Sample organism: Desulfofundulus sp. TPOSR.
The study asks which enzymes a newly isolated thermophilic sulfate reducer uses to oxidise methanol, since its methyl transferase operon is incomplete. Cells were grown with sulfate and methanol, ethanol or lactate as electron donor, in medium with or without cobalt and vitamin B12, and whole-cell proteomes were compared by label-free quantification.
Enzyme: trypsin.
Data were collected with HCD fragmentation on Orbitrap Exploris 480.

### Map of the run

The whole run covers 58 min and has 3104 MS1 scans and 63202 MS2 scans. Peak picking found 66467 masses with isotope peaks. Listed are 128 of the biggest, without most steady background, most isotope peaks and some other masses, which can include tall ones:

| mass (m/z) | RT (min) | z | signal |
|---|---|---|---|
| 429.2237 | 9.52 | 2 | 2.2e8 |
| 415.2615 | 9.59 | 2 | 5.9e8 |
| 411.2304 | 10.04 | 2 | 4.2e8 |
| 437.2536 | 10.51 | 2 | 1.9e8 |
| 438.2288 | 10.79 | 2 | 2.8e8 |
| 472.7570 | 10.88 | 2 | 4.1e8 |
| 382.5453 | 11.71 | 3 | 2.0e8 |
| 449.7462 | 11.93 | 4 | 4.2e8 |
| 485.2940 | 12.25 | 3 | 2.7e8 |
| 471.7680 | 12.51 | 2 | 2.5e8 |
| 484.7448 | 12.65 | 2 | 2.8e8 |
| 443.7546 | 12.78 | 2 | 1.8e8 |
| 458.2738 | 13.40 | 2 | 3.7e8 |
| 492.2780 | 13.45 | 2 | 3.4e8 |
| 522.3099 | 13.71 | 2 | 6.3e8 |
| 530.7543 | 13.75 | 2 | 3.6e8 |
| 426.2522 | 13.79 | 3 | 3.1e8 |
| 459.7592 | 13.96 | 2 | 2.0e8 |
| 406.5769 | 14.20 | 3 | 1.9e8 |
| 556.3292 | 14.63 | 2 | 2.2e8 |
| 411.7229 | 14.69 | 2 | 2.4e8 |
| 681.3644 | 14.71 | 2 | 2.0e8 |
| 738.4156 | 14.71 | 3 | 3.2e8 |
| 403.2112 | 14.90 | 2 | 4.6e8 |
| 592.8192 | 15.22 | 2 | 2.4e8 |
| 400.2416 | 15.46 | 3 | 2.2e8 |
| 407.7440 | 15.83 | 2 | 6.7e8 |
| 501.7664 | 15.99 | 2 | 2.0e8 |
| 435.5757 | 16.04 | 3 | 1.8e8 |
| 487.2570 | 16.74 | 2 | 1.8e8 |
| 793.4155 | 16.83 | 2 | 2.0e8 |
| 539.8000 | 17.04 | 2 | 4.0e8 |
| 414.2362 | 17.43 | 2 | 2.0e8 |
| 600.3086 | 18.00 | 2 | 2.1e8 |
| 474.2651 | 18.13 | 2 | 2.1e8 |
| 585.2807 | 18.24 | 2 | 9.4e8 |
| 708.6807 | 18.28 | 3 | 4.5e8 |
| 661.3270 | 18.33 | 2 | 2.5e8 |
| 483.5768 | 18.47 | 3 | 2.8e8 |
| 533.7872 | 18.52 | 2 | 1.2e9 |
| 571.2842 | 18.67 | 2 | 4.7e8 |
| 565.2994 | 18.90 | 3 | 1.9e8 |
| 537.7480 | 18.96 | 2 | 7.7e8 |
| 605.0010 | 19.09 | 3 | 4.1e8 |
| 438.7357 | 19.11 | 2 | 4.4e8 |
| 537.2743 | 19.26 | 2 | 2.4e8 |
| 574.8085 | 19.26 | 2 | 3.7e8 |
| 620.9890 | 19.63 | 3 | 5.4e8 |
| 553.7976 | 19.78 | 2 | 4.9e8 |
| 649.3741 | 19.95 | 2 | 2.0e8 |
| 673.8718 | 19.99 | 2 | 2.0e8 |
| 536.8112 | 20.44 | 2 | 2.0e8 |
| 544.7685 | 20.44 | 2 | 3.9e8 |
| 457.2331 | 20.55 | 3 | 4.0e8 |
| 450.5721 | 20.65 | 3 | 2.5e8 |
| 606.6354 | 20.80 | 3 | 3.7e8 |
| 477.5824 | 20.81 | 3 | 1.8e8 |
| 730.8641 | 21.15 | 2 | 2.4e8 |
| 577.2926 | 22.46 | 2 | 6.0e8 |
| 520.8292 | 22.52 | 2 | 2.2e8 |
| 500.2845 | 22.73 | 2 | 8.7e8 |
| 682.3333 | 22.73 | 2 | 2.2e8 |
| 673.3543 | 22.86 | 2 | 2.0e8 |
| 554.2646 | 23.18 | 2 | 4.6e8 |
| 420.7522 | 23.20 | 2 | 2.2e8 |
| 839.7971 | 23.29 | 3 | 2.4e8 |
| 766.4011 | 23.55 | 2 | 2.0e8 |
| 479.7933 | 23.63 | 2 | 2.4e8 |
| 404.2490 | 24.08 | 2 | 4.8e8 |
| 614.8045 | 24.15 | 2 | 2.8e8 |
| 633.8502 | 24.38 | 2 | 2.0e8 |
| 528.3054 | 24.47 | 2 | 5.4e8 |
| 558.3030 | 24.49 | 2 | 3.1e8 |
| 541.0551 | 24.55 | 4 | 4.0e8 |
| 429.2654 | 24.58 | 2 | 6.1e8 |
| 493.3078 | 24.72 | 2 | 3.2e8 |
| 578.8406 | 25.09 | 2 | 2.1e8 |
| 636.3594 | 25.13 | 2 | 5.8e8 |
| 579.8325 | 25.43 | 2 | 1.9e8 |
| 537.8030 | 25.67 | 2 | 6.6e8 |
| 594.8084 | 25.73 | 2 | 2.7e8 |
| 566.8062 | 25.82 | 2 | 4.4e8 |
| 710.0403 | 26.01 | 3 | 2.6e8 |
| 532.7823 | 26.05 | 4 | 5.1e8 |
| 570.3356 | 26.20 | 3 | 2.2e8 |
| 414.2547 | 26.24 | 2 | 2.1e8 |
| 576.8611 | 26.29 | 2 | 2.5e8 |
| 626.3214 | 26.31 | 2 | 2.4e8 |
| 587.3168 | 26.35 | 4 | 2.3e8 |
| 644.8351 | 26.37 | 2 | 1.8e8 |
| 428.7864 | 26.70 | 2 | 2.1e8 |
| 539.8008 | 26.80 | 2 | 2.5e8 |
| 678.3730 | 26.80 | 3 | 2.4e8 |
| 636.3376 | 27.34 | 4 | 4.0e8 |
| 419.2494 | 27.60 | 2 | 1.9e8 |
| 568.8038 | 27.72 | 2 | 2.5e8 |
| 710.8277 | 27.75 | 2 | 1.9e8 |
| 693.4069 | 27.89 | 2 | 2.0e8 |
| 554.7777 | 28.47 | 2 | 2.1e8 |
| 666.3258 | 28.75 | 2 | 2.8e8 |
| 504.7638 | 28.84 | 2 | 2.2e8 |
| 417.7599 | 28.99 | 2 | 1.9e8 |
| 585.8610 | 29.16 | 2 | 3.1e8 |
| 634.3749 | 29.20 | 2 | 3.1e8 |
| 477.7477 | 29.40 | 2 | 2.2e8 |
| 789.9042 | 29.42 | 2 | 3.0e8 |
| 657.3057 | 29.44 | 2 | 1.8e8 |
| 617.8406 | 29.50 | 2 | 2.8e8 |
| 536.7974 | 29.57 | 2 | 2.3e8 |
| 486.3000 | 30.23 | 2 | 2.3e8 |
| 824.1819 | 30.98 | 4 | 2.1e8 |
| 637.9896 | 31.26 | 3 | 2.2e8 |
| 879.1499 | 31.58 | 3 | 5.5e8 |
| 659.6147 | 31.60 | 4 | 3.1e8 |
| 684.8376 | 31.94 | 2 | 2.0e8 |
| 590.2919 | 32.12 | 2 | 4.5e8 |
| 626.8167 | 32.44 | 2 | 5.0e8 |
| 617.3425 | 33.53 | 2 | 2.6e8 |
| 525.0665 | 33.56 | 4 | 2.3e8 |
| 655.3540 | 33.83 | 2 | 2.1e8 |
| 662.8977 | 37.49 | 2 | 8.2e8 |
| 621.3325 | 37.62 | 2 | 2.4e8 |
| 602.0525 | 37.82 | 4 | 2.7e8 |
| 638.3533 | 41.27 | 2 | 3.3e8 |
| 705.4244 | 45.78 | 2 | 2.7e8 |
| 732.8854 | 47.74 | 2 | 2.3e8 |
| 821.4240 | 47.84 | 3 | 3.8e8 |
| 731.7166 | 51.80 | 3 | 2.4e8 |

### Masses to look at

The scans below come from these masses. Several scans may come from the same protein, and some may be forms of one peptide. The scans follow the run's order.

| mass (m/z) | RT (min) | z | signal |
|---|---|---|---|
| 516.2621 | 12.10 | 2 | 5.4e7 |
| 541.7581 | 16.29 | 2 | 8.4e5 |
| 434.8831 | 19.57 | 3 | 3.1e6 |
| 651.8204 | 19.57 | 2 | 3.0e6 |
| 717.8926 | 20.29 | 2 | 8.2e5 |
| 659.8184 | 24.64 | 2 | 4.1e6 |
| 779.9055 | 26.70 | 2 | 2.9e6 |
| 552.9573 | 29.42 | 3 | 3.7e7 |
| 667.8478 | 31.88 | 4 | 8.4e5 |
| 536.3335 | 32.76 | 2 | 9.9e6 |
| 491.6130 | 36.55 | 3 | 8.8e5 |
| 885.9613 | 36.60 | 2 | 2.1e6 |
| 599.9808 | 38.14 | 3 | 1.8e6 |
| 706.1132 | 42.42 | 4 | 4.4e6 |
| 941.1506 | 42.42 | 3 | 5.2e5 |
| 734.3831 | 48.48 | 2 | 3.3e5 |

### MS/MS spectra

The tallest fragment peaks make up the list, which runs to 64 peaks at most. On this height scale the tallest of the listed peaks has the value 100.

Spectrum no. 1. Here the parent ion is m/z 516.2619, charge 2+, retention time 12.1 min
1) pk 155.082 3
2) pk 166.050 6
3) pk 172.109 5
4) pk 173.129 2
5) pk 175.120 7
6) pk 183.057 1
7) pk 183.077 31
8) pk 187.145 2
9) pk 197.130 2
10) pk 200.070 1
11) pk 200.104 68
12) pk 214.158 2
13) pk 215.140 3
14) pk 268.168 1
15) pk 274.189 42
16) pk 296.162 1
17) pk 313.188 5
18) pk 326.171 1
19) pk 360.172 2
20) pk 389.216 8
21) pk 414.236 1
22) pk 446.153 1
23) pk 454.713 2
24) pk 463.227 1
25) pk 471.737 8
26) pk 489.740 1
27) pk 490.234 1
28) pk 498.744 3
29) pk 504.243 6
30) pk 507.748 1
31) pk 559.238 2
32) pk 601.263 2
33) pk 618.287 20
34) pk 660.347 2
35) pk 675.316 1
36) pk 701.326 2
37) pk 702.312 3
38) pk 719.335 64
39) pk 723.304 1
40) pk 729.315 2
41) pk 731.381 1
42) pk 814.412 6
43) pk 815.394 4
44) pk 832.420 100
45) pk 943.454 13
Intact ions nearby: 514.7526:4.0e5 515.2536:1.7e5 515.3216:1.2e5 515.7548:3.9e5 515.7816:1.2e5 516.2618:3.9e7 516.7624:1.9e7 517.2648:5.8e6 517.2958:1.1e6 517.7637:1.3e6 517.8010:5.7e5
Peak assignments: y7 (832.42), b2 (200.10), y6 (719.34), y2 (274.19), b2-NH3 (183.08), y5 (618.29), y8-NH3 (943.45), y8-H2O 2+ (471.74), y3 (389.22), y1 (175.12), y4 (504.24), y7-H2O (814.41), a2 (172.11), b3 (313.19), y7-NH3 (815.39), y6-NH3 (702.31), int LT (215.14), y5-NH3 (601.26), y6 2+ (360.17), y6-H2O (701.33), int LT-H2O (197.13), int LT-CO (187.15), int TNDD (446.15), precursor-NH3 2+ (507.75), b3-NH3 (296.16), b4 (414.24)
Sequence: AQLTNDDVR
Assignment confidence: 99%
Protein: Glutamine synthetase (SAMN02745219_02635, A0A1M6JKN4, Desulfofundulus thermosubterraneus)

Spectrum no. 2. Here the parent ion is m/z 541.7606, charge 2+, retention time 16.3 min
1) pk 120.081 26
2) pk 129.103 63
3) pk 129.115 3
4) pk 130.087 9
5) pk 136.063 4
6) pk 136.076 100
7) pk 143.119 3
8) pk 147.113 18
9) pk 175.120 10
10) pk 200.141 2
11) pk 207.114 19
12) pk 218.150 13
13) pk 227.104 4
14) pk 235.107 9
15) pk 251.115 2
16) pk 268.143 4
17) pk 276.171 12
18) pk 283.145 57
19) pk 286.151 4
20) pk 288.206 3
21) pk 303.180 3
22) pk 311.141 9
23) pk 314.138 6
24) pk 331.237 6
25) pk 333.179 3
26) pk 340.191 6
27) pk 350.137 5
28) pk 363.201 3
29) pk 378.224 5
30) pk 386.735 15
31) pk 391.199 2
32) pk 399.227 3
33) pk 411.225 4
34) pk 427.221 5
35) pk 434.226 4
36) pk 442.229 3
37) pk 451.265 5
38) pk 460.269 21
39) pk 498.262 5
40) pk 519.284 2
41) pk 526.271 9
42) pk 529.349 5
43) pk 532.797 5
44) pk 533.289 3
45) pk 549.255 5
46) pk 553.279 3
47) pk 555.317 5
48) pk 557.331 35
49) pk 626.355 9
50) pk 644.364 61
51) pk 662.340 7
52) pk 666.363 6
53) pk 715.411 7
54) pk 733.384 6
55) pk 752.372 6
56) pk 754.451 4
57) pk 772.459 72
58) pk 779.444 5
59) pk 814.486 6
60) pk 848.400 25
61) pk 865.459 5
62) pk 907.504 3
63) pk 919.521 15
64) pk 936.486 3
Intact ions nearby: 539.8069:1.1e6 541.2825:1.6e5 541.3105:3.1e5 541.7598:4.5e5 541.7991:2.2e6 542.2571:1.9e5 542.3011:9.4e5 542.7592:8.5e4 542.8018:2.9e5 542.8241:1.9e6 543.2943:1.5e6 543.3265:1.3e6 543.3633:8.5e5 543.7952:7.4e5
Peak assignments: imm Y (136.08), y1-H2O (129.10), y8 (848.40), a2 (207.11), y1 (147.11), y1-NH3 (130.09), b2 (235.11), y6 (662.34), y7 (733.38), b3 (350.14), y5 (549.26), y4 (434.23), y3 (333.18)
Sequence: YADALDTADK
Assignment confidence: 85%
Protein: Glutamine synthetase (SAMN02745219_02635, A0A1M6JKN4, Desulfofundulus thermosubterraneus)
Likely also present: YFKSPEIAK, charge 2, m/z 541.80; its peaks: y2 (218.15), b2 (311.14), y3 (331.24), b4 (526.27), y5 (557.33), y6 (644.36), y7 (772.46), b8 (936.49)

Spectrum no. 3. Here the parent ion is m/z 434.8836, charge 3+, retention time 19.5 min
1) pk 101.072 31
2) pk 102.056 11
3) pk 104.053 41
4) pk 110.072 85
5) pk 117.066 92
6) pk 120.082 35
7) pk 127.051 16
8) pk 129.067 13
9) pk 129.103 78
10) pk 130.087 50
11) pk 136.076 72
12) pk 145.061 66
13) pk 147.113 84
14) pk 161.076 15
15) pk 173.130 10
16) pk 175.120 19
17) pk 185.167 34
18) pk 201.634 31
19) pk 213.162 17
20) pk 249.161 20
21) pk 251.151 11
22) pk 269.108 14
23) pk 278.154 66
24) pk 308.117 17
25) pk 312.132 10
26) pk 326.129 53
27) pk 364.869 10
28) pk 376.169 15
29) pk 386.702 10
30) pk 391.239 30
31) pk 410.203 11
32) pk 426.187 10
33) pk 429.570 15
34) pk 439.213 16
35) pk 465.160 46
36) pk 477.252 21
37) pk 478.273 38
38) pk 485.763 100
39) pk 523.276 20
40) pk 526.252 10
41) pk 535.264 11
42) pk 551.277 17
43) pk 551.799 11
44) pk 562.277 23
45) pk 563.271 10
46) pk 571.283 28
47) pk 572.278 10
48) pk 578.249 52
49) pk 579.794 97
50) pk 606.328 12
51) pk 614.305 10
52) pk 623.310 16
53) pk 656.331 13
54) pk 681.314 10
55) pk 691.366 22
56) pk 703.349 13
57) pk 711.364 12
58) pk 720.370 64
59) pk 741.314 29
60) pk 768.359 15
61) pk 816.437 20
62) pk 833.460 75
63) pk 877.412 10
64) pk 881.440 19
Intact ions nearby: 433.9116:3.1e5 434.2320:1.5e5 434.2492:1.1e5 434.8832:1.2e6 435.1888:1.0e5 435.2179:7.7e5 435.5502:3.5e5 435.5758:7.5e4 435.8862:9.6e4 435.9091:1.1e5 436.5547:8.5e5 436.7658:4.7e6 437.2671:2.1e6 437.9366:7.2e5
Peak assignments: y8 2+ (485.76), y10 2+ (579.79), a2 (117.07), imm H (110.07), y1 (147.11), y1-H2O (129.10), y7 (833.46), b2 (145.06), y2 (278.15), y6 (720.37), int GMH (326.13), y1-NH3 (130.09), imm M (104.05), y4 (478.27), imm Q (101.07), y3 (391.24), y10-NH3 2+ (571.28), y8-NH3 2+ (477.25), y7-NH3 (816.44), y9 2+ (551.28), y11 2+ (623.31), int GMHL (439.21), b2-H2O (127.05), int MH (269.11), y6-NH3 (703.35), y5 (606.33), int HL (251.15), y11-H2O 2+ (614.31)
Sequence: GSGMHLNQSLMK
Assignment confidence: 99%
Protein: Glutamine synthetase (SAMN02745219_02635, A0A1M6JKN4, Desulfofundulus thermosubterraneus)

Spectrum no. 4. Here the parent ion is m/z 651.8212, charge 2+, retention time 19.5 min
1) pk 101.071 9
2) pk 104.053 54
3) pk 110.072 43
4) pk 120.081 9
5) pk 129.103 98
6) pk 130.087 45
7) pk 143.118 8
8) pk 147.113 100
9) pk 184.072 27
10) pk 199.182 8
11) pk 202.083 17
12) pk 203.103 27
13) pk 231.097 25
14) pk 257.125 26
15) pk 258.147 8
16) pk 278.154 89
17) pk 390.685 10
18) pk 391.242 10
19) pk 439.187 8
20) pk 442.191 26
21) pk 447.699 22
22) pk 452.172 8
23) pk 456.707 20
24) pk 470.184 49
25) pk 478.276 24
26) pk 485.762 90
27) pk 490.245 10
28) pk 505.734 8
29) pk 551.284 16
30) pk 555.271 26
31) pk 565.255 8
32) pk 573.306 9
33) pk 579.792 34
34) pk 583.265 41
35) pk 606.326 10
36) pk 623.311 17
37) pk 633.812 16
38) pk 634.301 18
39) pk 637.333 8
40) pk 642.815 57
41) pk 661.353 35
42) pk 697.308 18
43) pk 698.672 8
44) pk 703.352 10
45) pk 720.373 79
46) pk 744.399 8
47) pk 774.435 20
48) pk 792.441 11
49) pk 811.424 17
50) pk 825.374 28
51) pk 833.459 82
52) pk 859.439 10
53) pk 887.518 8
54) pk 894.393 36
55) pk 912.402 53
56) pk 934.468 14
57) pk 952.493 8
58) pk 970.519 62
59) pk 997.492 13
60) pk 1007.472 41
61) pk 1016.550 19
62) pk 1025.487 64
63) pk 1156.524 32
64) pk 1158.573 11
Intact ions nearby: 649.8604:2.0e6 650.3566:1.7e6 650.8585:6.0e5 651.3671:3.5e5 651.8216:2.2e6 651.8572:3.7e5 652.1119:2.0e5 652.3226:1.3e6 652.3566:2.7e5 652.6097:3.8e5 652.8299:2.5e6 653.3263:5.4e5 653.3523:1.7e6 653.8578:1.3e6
The same neutral mass as scan 3, in a different charge state and at about the same time. Recurring here: scan 3's y4, y5, y6, y7, y8 2+, y9 2+, y10 2+ and y11 2+.
Peak assignments: y1 (147.11), y1-H2O (129.10), y8 2+ (485.76), y2 (278.15), y7 (833.46), y6 (720.37), b10 (1025.49), y8 (970.52), precursor-H2O 2+ (642.82), imm M (104.05), b9 (912.40), b5 (470.18), y1-NH3 (130.09), imm H (110.07), b10-H2O (1007.47), b6 (583.27), b9-H2O (894.39), y10 2+ (579.79), b11 (1156.52), b8 (825.37), b3-H2O (184.07), a5 (442.19), a6 (555.27), y4 (478.28), b9-H2O 2+ (447.70), b9 2+ (456.71), b7 (697.31), y11 2+ (623.31), b3 (202.08), y9 2+ (551.28), a10 (997.49), y10 (1158.57), y5 (606.33), y3 (391.24), y6-NH3 (703.35), imm Q (101.07), b6-H2O (565.26), b5-H2O (452.17)
Sequence: GSGMHLNQSLMK
Assignment confidence: 99%
Protein: Glutamine synthetase (SAMN02745219_02635, A0A1M6JKN4, Desulfofundulus thermosubterraneus)

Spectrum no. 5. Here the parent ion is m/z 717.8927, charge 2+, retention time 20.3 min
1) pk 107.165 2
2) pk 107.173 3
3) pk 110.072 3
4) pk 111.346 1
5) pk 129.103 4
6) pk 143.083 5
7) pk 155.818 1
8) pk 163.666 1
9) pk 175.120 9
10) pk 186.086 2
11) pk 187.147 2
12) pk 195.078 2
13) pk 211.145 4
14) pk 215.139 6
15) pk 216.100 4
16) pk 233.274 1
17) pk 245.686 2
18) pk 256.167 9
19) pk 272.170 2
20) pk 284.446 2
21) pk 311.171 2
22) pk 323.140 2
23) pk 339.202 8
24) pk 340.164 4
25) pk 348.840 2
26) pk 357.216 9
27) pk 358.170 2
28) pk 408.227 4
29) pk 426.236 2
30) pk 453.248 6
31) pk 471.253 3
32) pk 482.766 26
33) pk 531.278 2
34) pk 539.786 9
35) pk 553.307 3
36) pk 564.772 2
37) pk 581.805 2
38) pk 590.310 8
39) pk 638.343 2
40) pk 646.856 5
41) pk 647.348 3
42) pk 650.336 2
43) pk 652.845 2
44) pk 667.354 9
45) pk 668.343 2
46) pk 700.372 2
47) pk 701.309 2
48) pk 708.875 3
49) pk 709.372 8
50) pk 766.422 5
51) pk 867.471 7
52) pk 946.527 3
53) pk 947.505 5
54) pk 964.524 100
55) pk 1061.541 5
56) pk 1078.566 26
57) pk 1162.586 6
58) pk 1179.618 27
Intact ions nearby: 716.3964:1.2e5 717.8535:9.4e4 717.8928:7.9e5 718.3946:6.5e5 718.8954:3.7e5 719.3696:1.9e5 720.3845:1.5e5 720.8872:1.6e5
Peak assignments: y8 (964.52), y10 (1179.62), y9 (1078.57), y8 2+ (482.77), b3 (256.17), y9 2+ (539.79), y1 (175.12), b4 (357.22), y5 (667.35), precursor-NH3 2+ (709.37), b4-H2O (339.20), y10 2+ (590.31), y7 (867.47), y10-NH3 (1162.59), b5-H2O (453.25), int IT (215.14), y8-NH3 (947.51), y6 (766.42), b2 (143.08), y11 2+ (646.86), y9-NH3 (1061.54), int TN (216.10), y4 (553.31), b5 (471.25), y11-NH3 2+ (638.34), y9-NH3 2+ (531.28), y5-NH3 (650.34), y10-NH3 2+ (581.81), int ITNP (426.24), int IT-CO (187.15)
Sequence: AAITNPTVNSYKR
Assignment confidence: 99%
Protein: Glutamine synthetase (SAMN02745219_02635, A0A1M6JKN4, Desulfofundulus thermosubterraneus)

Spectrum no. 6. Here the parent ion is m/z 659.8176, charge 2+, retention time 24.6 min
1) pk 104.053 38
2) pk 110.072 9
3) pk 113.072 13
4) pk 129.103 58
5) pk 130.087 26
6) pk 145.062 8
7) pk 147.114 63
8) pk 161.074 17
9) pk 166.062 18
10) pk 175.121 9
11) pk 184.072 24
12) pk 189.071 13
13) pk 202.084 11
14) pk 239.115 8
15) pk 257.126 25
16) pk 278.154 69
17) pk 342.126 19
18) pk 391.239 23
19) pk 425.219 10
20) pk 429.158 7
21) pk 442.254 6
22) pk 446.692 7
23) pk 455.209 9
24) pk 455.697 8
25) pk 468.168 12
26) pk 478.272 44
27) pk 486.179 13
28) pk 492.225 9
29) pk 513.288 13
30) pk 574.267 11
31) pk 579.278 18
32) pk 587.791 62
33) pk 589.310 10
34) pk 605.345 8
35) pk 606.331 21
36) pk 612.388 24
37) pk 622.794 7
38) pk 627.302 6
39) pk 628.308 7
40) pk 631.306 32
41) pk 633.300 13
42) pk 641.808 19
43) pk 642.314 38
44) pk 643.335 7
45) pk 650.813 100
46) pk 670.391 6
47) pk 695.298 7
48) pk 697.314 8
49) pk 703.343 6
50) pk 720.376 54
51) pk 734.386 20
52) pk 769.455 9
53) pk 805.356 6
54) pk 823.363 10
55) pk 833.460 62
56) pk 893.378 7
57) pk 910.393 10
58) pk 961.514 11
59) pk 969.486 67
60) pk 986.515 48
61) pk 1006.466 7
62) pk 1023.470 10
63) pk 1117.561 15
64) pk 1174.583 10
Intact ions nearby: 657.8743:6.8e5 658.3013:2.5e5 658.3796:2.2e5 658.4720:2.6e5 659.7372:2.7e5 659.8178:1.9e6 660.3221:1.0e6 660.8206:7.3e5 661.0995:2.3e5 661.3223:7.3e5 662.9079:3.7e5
Against scan 3, this peptide measures about 15.99 Da heavier. Shared peaks include scan 3's b2, y1, y2, y3, y4, y5, y6 and y7. Moved by the same mass, divided by the ion's charge: that scan's y10 2+ to 587.79, y11 2+ to 631.31.
Peak assignments: precursor-H2O 2+ (650.81), y2 (278.15), y8-NH3 (969.49), y1 (147.11), y7 (833.46), y10 2+ (587.79), y1-H2O (129.10), y6 (720.38), y8 (986.52), y4 (478.27), imm M (104.05), y11 2+ (631.31), y1-NH3 (130.09), b3-H2O (184.07), y3 (391.24), y5 (606.33), int GMH[Oxidation] (342.13), y10-NH3 2+ (579.28), int GM-CO (161.07), y9 (1117.56), int GM (189.07), b5 (486.18), b5-H2O (468.17), b3 (202.08), b10-H2O (1023.47), y10 (1174.58), b8-H2O (823.36), b9-H2O (910.39), y5-NH3 (589.31), imm H (110.07), int GMH[Oxidation]L (455.21), b2 (145.06), b9-H2O 2+ (455.70), int SGMH[Oxidation] (429.16), y11-NH3 2+ (622.79), b7-H2O (695.30), y6-NH3 (703.34)
Sequence: GSGMH[Oxidation]LNQSLMK
Assignment confidence: 99%
Protein: Glutamine synthetase (SAMN02745219_02635, A0A1M6JKN4, Desulfofundulus thermosubterraneus)

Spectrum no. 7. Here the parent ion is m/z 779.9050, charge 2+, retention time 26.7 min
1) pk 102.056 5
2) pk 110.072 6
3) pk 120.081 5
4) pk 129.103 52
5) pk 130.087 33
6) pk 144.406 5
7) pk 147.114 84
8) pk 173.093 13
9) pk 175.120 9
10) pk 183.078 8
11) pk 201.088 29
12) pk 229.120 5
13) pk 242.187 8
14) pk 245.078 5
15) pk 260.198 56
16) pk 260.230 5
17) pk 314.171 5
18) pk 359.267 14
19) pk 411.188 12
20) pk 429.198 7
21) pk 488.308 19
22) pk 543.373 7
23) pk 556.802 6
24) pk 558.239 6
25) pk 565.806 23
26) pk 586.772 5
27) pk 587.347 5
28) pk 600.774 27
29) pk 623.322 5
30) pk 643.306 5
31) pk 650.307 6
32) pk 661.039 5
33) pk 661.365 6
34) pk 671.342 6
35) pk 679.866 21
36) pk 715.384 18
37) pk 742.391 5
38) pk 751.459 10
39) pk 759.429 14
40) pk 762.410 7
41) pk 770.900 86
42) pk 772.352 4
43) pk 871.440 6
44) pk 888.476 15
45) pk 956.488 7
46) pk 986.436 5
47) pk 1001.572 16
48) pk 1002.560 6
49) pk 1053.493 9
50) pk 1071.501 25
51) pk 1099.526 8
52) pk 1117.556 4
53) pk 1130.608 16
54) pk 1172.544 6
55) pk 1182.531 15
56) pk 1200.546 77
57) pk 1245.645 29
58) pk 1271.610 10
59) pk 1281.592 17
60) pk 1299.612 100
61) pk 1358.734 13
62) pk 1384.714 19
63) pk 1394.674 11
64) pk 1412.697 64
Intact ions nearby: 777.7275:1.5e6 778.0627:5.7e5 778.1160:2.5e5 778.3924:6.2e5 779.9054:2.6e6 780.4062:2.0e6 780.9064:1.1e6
Peak assignments: b11 (1299.61), precursor-H2O 2+ (770.90), y1 (147.11), b10 (1200.55), b12 (1412.70), y2 (260.20), y1-H2O (129.10), y1-NH3 (130.09), y10 (1245.65), b2 (201.09), b10 2+ (600.77), b9 (1071.50), y9 2+ (565.81), y11 2+ (679.87), y4 (488.31), y12 2+ (715.38), b11-H2O (1281.59), y8 (1001.57), y9 (1130.61), b10-H2O (1182.53), y7 (888.48), y6 (759.43), y3 (359.27), y11 (1358.73), a2 (173.09), b4-H2O (411.19), b12-H2O (1394.67), a11 (1271.61), b9-H2O (1053.49), b2-H2O (183.08), y2-H2O (242.19), b4 (429.20), y7-NH3 (871.44), a10 (1172.54), y9-H2O 2+ (556.80), y11-NH3 2+ (671.34), b5 (558.24), b11 2+ (650.31), b3 (314.17), y10 2+ (623.32), a1 (102.06), int DE (245.08), int LD (229.12)
Sequence: EALDELERDEVIK
Assignment confidence: 99%
Protein: Glutamine synthetase (SAMN02745219_02635, A0A1M6JKN4, Desulfofundulus thermosubterraneus)

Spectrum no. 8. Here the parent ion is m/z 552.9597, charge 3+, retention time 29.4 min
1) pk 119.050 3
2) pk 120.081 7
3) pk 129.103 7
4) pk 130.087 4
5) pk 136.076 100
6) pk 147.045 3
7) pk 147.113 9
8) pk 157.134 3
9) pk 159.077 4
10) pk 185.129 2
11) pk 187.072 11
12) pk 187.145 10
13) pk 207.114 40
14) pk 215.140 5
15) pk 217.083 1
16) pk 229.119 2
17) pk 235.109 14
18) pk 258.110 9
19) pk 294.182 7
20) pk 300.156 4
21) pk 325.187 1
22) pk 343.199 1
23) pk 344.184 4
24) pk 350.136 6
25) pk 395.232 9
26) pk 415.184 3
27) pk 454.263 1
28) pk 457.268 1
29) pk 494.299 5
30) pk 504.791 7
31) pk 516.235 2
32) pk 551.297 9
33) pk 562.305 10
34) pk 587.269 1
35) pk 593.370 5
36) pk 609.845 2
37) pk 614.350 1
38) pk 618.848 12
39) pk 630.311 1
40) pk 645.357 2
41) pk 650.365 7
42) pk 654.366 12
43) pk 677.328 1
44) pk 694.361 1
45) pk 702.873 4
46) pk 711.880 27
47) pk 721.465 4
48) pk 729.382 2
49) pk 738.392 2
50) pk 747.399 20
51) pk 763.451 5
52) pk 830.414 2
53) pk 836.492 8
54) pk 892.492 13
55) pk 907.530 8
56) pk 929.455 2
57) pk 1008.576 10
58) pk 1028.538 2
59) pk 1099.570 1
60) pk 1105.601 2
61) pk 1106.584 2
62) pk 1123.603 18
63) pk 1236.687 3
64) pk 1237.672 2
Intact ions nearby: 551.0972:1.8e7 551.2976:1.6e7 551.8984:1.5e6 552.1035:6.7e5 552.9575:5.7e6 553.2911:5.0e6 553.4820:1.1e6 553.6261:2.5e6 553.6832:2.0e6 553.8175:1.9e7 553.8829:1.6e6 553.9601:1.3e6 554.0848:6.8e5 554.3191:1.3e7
Compared with scan 2, this peptide measures about 574.35 Da heavier. Recurring here: scan 2's b2, b3 and y1. Shifted by that mass: that scan's y3 to 907.53 (y8 here), y4 to 1008.58 (y9 here), y5 to 1123.60 (y10 here), y6 to 1236.69 (y11 here).
Peak assignments: imm Y (136.08), a2 (207.11), y13 2+ (711.88), y14 2+ (747.40), y10 (1123.60), b2 (235.11), y11 2+ (618.85), y12 2+ (654.37), int AD (187.07), y9 (1008.58), y10 2+ (562.31), int ADA (258.11), y3 (395.23), y1 (147.11), y8 (907.53), y7 (836.49), y9 2+ (504.79), imm F (120.08), y2 (294.18), y1-H2O (129.10), b3 (350.14), y4 (494.30), y5 (593.37), int AD-CO (159.08), int DAL (300.16), y1-NH3 (130.09), y6 (721.47), y13-H2O 2+ (702.87), int DALD (415.18), y11 (1236.69), int AL-CO (157.13), y10-H2O (1105.60), y14-H2O 2+ (738.39), y11-H2O 2+ (609.85), int AL (185.13), int LD (229.12), y10-NH3 (1106.58), y12-H2O 2+ (645.36), int DKV (343.20), int DT (217.08), y8 2+ (454.26)
Sequence: YADALDTADKVVTFK
Assignment confidence: 99%
Protein: Glutamine synthetase (SAMN02745219_02635, A0A1M6JKN4, Desulfofundulus thermosubterraneus)
Likely also present: TLELVGVGYR, charge 2, m/z 553.82; its peaks: b2 (215.14), b3 (344.18), b4 (457.27), y5 (551.30), y6 (650.37), y7 (763.45), y8 (892.49)

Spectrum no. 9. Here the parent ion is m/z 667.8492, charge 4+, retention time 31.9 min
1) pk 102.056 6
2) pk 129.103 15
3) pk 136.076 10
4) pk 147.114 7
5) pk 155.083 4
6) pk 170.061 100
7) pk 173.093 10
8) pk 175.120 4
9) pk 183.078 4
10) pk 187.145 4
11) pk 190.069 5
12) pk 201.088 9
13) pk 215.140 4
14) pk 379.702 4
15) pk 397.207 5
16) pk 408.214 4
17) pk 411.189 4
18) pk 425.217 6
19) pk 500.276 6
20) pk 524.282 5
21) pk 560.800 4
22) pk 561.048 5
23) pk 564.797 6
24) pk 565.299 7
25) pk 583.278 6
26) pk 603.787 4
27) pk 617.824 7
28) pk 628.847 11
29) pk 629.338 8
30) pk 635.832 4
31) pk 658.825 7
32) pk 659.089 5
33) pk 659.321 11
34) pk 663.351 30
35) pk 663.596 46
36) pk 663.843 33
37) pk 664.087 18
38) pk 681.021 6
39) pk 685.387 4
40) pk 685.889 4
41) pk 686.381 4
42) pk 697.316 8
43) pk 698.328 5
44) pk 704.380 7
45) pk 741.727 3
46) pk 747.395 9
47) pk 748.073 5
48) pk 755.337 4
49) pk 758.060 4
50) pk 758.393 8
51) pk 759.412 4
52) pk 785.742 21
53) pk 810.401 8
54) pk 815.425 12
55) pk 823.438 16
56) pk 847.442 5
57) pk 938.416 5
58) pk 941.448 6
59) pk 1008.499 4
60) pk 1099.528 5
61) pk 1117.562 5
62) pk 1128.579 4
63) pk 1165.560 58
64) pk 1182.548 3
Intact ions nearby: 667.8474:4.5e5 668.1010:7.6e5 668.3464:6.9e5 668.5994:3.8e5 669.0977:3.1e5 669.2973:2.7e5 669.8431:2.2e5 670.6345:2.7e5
Peak assignments: precursor-NH3 4+ (663.60), precursor-NH3 4+ M+1 (663.84), precursor-H2O 4+ (663.35), y20 3+ (785.74), y21 3+ (823.44), y7 (815.43), y11 2+ (628.85), a2 (173.09), imm Y (136.08), b2 (201.09), y19 3+ (747.40), y6 (758.39), y21 4+ (617.82), y10 2+ M+1 (565.30), y18 3+ (704.38), y10 2+ (564.80), a1 (102.06), y3 (425.22), y9 2+ (500.28), y4 (524.28), b12-NH3 2+ (698.33), y12 2+ M+1 (685.89), y10 (1128.58), y6 2+ (379.70), b2-H2O (183.08), y1 (175.12), y7 2+ (408.21), b4-H2O (411.19), y12 2+ (685.39), b10-H2O (1182.55)
Sequence: EALDELERDEVIKEALGPHVYSR
Assignment confidence: 99%
Protein: Glutamine synthetase (SAMN02745219_02635, A0A1M6JKN4, Desulfofundulus thermosubterraneus)

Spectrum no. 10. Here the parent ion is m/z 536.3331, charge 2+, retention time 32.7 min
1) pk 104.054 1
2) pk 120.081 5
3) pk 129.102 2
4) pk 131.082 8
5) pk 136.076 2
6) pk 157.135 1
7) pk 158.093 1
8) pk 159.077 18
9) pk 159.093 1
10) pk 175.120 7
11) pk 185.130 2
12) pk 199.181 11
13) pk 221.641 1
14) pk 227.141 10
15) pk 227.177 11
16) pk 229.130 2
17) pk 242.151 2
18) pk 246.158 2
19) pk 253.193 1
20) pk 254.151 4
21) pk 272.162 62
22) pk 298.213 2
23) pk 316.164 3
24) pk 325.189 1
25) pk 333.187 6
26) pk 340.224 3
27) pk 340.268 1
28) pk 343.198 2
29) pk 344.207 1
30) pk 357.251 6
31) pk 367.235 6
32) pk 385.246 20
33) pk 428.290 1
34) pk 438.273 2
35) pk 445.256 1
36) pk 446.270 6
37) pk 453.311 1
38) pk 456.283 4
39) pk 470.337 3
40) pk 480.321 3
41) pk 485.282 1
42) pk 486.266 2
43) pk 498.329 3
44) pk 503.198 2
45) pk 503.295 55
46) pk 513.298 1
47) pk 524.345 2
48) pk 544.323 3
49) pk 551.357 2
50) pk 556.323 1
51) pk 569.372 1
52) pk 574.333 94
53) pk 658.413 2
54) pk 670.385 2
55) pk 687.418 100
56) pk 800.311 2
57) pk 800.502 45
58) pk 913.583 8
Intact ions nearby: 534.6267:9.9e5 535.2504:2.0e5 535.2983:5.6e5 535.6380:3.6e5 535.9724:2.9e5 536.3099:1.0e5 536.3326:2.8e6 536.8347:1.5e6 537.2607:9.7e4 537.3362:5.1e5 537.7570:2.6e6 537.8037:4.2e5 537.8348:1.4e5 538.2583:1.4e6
Peak assignments: y7 (687.42), y6 (574.33), b3 (272.16), y5 (503.30), y8 (800.50), b4 (385.25), b2 (159.08), int LL (227.18), int LL-CO (199.18), y9 (913.58), a2 (131.08), y1 (175.12), a4 (357.25), b4-H2O (367.24), y4 (446.27), y3 (333.19), b3-H2O (254.15), b5 (498.33), y3-NH3 (316.16), b5-H2O (480.32), a5 (470.34), int ALL (298.21), y5-NH3 (486.27), y7-NH3 (670.39), int AL (185.13), y2 (246.16), int LAG (242.15), b6-H2O (551.36), y2-NH3 (229.13), y1-NH3 (158.09), y6-H2O (556.32), b6 (569.37), y5-H2O (485.28), int AL-CO (157.14), y7 2+ (344.21)
Sequence: SALLLAGLSAR
Assignment confidence: 99%
Protein: 3-phosphoshikimate 1-carboxyvinyltransferase (aroA, A0A1M6HH97, Desulfofundulus thermosubterraneus)

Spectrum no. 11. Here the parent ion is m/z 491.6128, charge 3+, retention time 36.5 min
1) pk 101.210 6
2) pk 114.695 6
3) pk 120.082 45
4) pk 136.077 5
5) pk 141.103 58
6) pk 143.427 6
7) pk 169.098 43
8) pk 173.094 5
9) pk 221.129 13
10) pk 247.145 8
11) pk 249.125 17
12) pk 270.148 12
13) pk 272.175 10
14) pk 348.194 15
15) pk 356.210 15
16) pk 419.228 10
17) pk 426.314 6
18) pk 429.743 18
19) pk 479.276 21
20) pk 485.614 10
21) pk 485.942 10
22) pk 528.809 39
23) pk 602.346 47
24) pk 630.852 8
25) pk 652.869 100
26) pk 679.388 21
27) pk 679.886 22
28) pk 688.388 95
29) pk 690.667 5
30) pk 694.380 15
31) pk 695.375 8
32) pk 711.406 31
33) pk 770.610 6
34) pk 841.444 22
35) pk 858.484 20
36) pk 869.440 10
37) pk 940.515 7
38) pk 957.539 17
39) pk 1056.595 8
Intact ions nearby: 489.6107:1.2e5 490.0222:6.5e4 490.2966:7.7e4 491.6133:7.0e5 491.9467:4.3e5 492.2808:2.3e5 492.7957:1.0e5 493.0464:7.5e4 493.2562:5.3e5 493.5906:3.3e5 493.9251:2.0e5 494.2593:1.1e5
Peak assignments: y10 2+ (652.87), y11 2+ (688.39), a2 (141.10), y9 2+ (602.35), imm F (120.08), b2 (169.10), y8 2+ (528.81), y5 (711.41), y11-H2O 2+ M+1 (679.89), y6-NH3 (841.44), y7 2+ (479.28), y11-H2O 2+ (679.39), y6 (858.48), y6 2+ (429.74), int TF (249.13), y7 (957.54), int TFV (348.19), y5 2+ (356.21), y5-NH3 (694.38), int TF-CO (221.13), b3 (270.15), precursor-H2O 3+ (485.61), y2 (272.18), precursor-NH3 3+ (485.94), int ATFV (419.23), int FV (247.15), y8 (1056.60), y7-NH3 (940.52), int AT (173.09)
Sequence: PATFVVFPWRPR
Assignment confidence: 99%
Protein: Glutamine synthetase (SAMN02745219_02635, A0A1M6JKN4, Desulfofundulus thermosubterraneus)

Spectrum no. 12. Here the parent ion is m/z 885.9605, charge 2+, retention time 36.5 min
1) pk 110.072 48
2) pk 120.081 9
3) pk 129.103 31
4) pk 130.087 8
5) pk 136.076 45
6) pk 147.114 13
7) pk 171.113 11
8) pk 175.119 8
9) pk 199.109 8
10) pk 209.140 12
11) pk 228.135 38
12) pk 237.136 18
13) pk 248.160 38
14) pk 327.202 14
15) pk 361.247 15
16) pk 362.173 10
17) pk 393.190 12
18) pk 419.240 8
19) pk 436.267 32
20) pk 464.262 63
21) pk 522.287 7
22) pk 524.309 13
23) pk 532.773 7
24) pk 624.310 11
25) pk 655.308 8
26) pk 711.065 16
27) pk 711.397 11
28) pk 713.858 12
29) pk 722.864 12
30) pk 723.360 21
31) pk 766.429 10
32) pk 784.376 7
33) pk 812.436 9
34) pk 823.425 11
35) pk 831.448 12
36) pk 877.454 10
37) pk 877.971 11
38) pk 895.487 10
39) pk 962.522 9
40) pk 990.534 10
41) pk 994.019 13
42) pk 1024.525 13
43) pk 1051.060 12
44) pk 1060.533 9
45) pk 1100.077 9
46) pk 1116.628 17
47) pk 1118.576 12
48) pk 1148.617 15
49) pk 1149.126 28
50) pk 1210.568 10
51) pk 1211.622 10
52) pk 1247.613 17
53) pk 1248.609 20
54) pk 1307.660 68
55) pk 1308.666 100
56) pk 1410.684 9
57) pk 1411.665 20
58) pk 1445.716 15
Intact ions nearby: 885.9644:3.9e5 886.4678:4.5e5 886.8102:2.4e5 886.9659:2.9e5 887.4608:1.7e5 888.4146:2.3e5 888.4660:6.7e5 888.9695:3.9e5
Peak assignments: y10 M+1 (1308.67), y10 (1307.66), b4 (464.26), imm H (110.07), imm Y (136.08), y2 (248.16), b2 (228.14), a4 (436.27), y1-H2O (129.10), b10 M+1 (1248.61), int VH (237.14), b10 (1247.61), y3 (361.25), b3 (327.20), y8 (1024.53), y4 (524.31), y1 (147.11), b9 (1118.58), y11-H2O 2+ (713.86), y11 2+ (722.86), int VH-CO (209.14), b10 2+ (624.31), precursor-NH3 2+ (877.45), y7 (895.49), b11 (1410.68), y1-NH3 (130.09), int PWEIE (655.31)
Sequence: VQVHPWEIEEYLTK
Assignment confidence: 99%
Protein: Glutamine synthetase (SAMN02745219_02635, A0A1M6JKN4, Desulfofundulus thermosubterraneus)

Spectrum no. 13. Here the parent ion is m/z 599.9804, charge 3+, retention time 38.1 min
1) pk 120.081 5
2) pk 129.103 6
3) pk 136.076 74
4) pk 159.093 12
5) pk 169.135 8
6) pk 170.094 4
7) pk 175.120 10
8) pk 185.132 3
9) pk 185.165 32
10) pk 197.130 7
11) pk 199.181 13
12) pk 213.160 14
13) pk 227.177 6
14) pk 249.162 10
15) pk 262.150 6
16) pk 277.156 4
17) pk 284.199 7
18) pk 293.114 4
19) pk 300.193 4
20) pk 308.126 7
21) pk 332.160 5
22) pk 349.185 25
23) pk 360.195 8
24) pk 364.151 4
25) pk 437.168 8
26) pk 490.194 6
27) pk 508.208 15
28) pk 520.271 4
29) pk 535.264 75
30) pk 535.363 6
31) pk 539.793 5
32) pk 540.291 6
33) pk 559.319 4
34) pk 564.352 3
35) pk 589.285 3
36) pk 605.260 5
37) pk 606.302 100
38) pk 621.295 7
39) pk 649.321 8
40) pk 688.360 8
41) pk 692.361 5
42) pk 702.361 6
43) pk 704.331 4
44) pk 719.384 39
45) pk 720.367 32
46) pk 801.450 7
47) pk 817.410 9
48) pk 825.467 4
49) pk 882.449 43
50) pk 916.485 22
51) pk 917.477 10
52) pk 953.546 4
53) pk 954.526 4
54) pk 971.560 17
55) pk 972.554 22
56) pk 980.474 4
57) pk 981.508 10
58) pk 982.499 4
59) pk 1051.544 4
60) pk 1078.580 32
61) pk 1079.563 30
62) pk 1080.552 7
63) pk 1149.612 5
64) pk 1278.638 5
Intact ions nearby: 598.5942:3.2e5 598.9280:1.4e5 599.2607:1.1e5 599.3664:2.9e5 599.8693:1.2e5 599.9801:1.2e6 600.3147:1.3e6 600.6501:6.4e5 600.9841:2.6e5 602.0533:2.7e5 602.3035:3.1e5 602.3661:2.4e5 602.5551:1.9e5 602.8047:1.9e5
Peak assignments: y5 (606.30), y4 (535.26), imm Y (136.08), y7 (882.45), y6 (719.38), a2 (185.17), b7 (720.37), y9 (1078.58), y3 (349.19), b9 (916.49), b2 (213.16), imm W (159.09), int YI-CO (249.16), y1 (175.12), y8 (981.51), b8 (817.41), b6 (649.32), int PV-CO (169.14), y6 2+ (360.20), int SGYE (437.17), int PV (197.13), int SGY (308.13), y6-NH3 (702.36), y9 2+ M+1 (540.29), y2 (262.15), y10 (1149.61), a7 (692.36), y11 (1278.64), y3-NH3 (332.16), y9 2+ (539.79), b5 (520.27), b3 (300.19), int YEA (364.15), int YI (277.16), int YE (293.11)
Sequence: LVSGYEAPVYIAWSSR
Assignment confidence: 99%
Protein: Glutamine synthetase (SAMN02745219_02635, A0A1M6JKN4, Desulfofundulus thermosubterraneus)
Likely also present: IIGLLEAAELR, charge 2, m/z 599.37; its peaks: b2 (227.18), b3 (284.20), y5 (559.32), y6 (688.36), y7 (801.45), y9 (971.56)

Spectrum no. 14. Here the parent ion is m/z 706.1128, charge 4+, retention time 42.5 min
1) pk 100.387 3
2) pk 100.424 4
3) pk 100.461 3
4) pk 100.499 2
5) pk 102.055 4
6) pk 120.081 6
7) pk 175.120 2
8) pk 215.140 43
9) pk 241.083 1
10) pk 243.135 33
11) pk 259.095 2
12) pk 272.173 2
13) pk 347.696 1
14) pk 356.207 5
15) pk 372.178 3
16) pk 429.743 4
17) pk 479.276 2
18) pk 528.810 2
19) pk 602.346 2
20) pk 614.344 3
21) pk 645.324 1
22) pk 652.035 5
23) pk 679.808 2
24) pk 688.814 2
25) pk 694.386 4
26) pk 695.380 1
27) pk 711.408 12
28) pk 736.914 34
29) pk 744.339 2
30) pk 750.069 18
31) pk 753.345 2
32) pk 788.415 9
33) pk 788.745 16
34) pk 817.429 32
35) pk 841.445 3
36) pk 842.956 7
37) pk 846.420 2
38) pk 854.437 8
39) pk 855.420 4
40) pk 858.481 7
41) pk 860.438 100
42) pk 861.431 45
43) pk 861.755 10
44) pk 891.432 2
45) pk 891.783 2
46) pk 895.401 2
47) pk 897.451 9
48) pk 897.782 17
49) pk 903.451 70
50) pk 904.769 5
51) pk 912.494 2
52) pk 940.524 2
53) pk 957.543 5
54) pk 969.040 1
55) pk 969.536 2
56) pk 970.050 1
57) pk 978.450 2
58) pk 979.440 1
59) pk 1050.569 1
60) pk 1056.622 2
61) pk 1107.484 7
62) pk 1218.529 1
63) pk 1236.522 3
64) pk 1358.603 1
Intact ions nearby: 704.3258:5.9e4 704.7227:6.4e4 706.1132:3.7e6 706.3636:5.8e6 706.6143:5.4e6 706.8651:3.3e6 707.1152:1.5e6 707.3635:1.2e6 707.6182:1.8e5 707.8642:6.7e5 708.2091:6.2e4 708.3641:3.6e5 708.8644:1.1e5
Relative to scan 11, this peptide measures about 1348.61 Da heavier. Recurring here: that scan's y5, y5 2+, y6, y6 2+, y7, y7 2+, y8 2+ and y9 2+.
Peak assignments: y21 3+ (860.44), y22 3+ (903.45), a2 (215.14), y12 2+ (736.91), b2 (243.14), y20 3+ (817.43), y18 3+ (750.07), y19 3+ M+1 (788.75), y5 (711.41), y19 3+ (788.42), y6 (858.48), y14 2+ (842.96), imm F (120.08), y16 3+ (652.04), y7 (957.54), y5 2+ (356.21), y5-NH3 (694.39), imm E (102.06), y6 2+ (429.74), y6-NH3 (841.45), b3 (372.18), int EE (259.10), y8 2+ (528.81), y7-NH3 (940.52), y2 (272.17), y7 2+ (479.28), y9 2+ (602.35), y8 (1056.62), y1 (175.12), y16-NH3 2+ M+1 (969.54), y15-NH3 2+ (912.49), int EE-H2O (241.08), y17-NH3 2+ (1050.57), y5-NH3 2+ (347.70), y16-NH3 2+ (969.04)
Sequence: IEESDMYLRPDPATFVVFPWRPR
Assignment confidence: 99%
Protein: Glutamine synthetase (SAMN02745219_02635, A0A1M6JKN4, Desulfofundulus thermosubterraneus)

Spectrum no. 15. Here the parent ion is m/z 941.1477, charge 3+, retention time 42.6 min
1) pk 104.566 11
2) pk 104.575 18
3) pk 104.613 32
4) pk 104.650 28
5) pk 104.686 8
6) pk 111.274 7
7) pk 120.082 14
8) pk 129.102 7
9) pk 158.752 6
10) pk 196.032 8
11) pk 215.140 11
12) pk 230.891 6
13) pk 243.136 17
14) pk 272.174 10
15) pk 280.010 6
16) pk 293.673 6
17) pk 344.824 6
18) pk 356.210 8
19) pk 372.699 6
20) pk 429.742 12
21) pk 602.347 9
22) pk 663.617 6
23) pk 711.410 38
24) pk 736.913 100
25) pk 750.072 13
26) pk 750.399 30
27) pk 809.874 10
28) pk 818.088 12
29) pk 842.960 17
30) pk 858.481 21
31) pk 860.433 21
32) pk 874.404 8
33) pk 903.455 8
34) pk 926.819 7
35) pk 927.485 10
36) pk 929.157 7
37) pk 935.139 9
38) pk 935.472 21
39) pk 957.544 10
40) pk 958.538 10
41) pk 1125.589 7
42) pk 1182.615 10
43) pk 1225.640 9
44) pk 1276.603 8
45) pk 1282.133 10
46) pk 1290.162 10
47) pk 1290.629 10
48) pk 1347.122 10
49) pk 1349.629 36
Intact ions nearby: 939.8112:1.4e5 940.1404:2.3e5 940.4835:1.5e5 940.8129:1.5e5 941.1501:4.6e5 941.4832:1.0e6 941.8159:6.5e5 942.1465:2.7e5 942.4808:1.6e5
The same neutral mass as scan 14, at another charge and at about the same time. Shared peaks include scan 14's y5 2+, y6, y6 2+, y7, y9 2+, y12 2+, y14 2+ and y22 3+.
Peak assignments: y12 2+ (736.91), y5 (711.41), b11 (1349.63), precursor-NH3 3+ (935.47), y6 (858.48), b2 (243.14), y14 2+ (842.96), imm F (120.08), y6 2+ (429.74), a2 (215.14), y7 (957.54), y21 2+ (1290.16), b14 2+ (809.87), y2 (272.17), precursor-H2O 3+ (935.14), y20 2+ (1225.64), y9 2+ (602.35), b15-H2O 2+ (874.40), y22 3+ (903.46), y5 2+ (356.21)
Sequence: IEESDMYLRPDPATFVVFPWRPR
Assignment confidence: 90%
Protein: Glutamine synthetase (SAMN02745219_02635, A0A1M6JKN4, Desulfofundulus thermosubterraneus)

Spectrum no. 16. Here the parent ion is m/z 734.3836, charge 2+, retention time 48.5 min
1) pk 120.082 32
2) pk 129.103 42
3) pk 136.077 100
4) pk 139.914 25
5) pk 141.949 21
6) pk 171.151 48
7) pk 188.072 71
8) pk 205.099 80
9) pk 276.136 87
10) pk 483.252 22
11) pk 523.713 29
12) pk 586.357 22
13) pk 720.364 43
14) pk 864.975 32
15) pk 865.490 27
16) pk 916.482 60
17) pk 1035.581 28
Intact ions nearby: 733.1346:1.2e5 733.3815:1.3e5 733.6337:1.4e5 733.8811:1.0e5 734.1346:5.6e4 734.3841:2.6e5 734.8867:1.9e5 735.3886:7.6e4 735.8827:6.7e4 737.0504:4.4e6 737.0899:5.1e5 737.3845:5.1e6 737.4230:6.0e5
Against scan 13, the neutral mass is about 330.17 Da lighter. Shared peaks include that scan's b7 and b9. Moved by the same mass: scan 13's y4 to 205.10 (y1 here), y5 to 276.14 (y2 here).
Peak assignments: imm Y (136.08), y2 (276.14), y1 (205.10), b9 (916.48), b7 (720.36)
Sequence: LVSGYEAPVYIAW
Assignment confidence: 90%
Protein: Glutamine synthetase (SAMN02745219_02635, A0A1M6JKN4, Desulfofundulus thermosubterraneus)

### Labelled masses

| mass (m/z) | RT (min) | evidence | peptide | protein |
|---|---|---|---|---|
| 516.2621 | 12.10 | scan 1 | AQLTNDDVR | Glutamine synthetase (A0A1M6JKN4) |
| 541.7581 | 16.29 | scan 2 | YADALDTADK | Glutamine synthetase (A0A1M6JKN4) |
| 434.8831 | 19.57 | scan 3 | GSGMHLNQSLMK | Glutamine synthetase (A0A1M6JKN4) |
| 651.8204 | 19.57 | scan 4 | GSGMHLNQSLMK | Glutamine synthetase (A0A1M6JKN4) |
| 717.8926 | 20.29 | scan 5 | AAITNPTVNSYKR | Glutamine synthetase (A0A1M6JKN4) |
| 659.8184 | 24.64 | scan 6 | GSGMH[Oxidation]LNQSLMK | Glutamine synthetase (A0A1M6JKN4) |
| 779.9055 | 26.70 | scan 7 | EALDELERDEVIK | Glutamine synthetase (A0A1M6JKN4) |
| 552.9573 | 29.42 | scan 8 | YADALDTADKVVTFK | Glutamine synthetase (A0A1M6JKN4) |
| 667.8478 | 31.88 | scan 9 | EALDELERDEVIKEALGPHVYSR | Glutamine synthetase (A0A1M6JKN4) |
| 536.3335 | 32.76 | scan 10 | SALLLAGLSAR | aroA |
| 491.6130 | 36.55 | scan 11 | PATFVVFPWRPR | Glutamine synthetase (A0A1M6JKN4) |
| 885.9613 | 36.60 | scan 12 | VQVHPWEIEEYLTK | Glutamine synthetase (A0A1M6JKN4) |
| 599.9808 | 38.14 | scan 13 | LVSGYEAPVYIAWSSR | Glutamine synthetase (A0A1M6JKN4) |
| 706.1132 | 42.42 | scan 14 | IEESDMYLRPDPATFVVFPWRPR | Glutamine synthetase (A0A1M6JKN4) |
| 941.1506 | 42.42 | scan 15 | IEESDMYLRPDPATFVVFPWRPR | Glutamine synthetase (A0A1M6JKN4) |
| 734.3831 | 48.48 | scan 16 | LVSGYEAPVYIAW | Glutamine synthetase (A0A1M6JKN4) |

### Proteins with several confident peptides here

- Scans 1, 2, 3, 4, 5, 6, 7, 8, 9, 11, 12, 13, 14, 15 and 16: 12 peptides of Glutamine synthetase (SAMN02745219_02635, A0A1M6JKN4, Desulfofundulus thermosubterraneus). These scans cover residues 2-10, 63-85, 200-214, 240-251, 285-313, 393-415 and 429-442 of its 443 residues.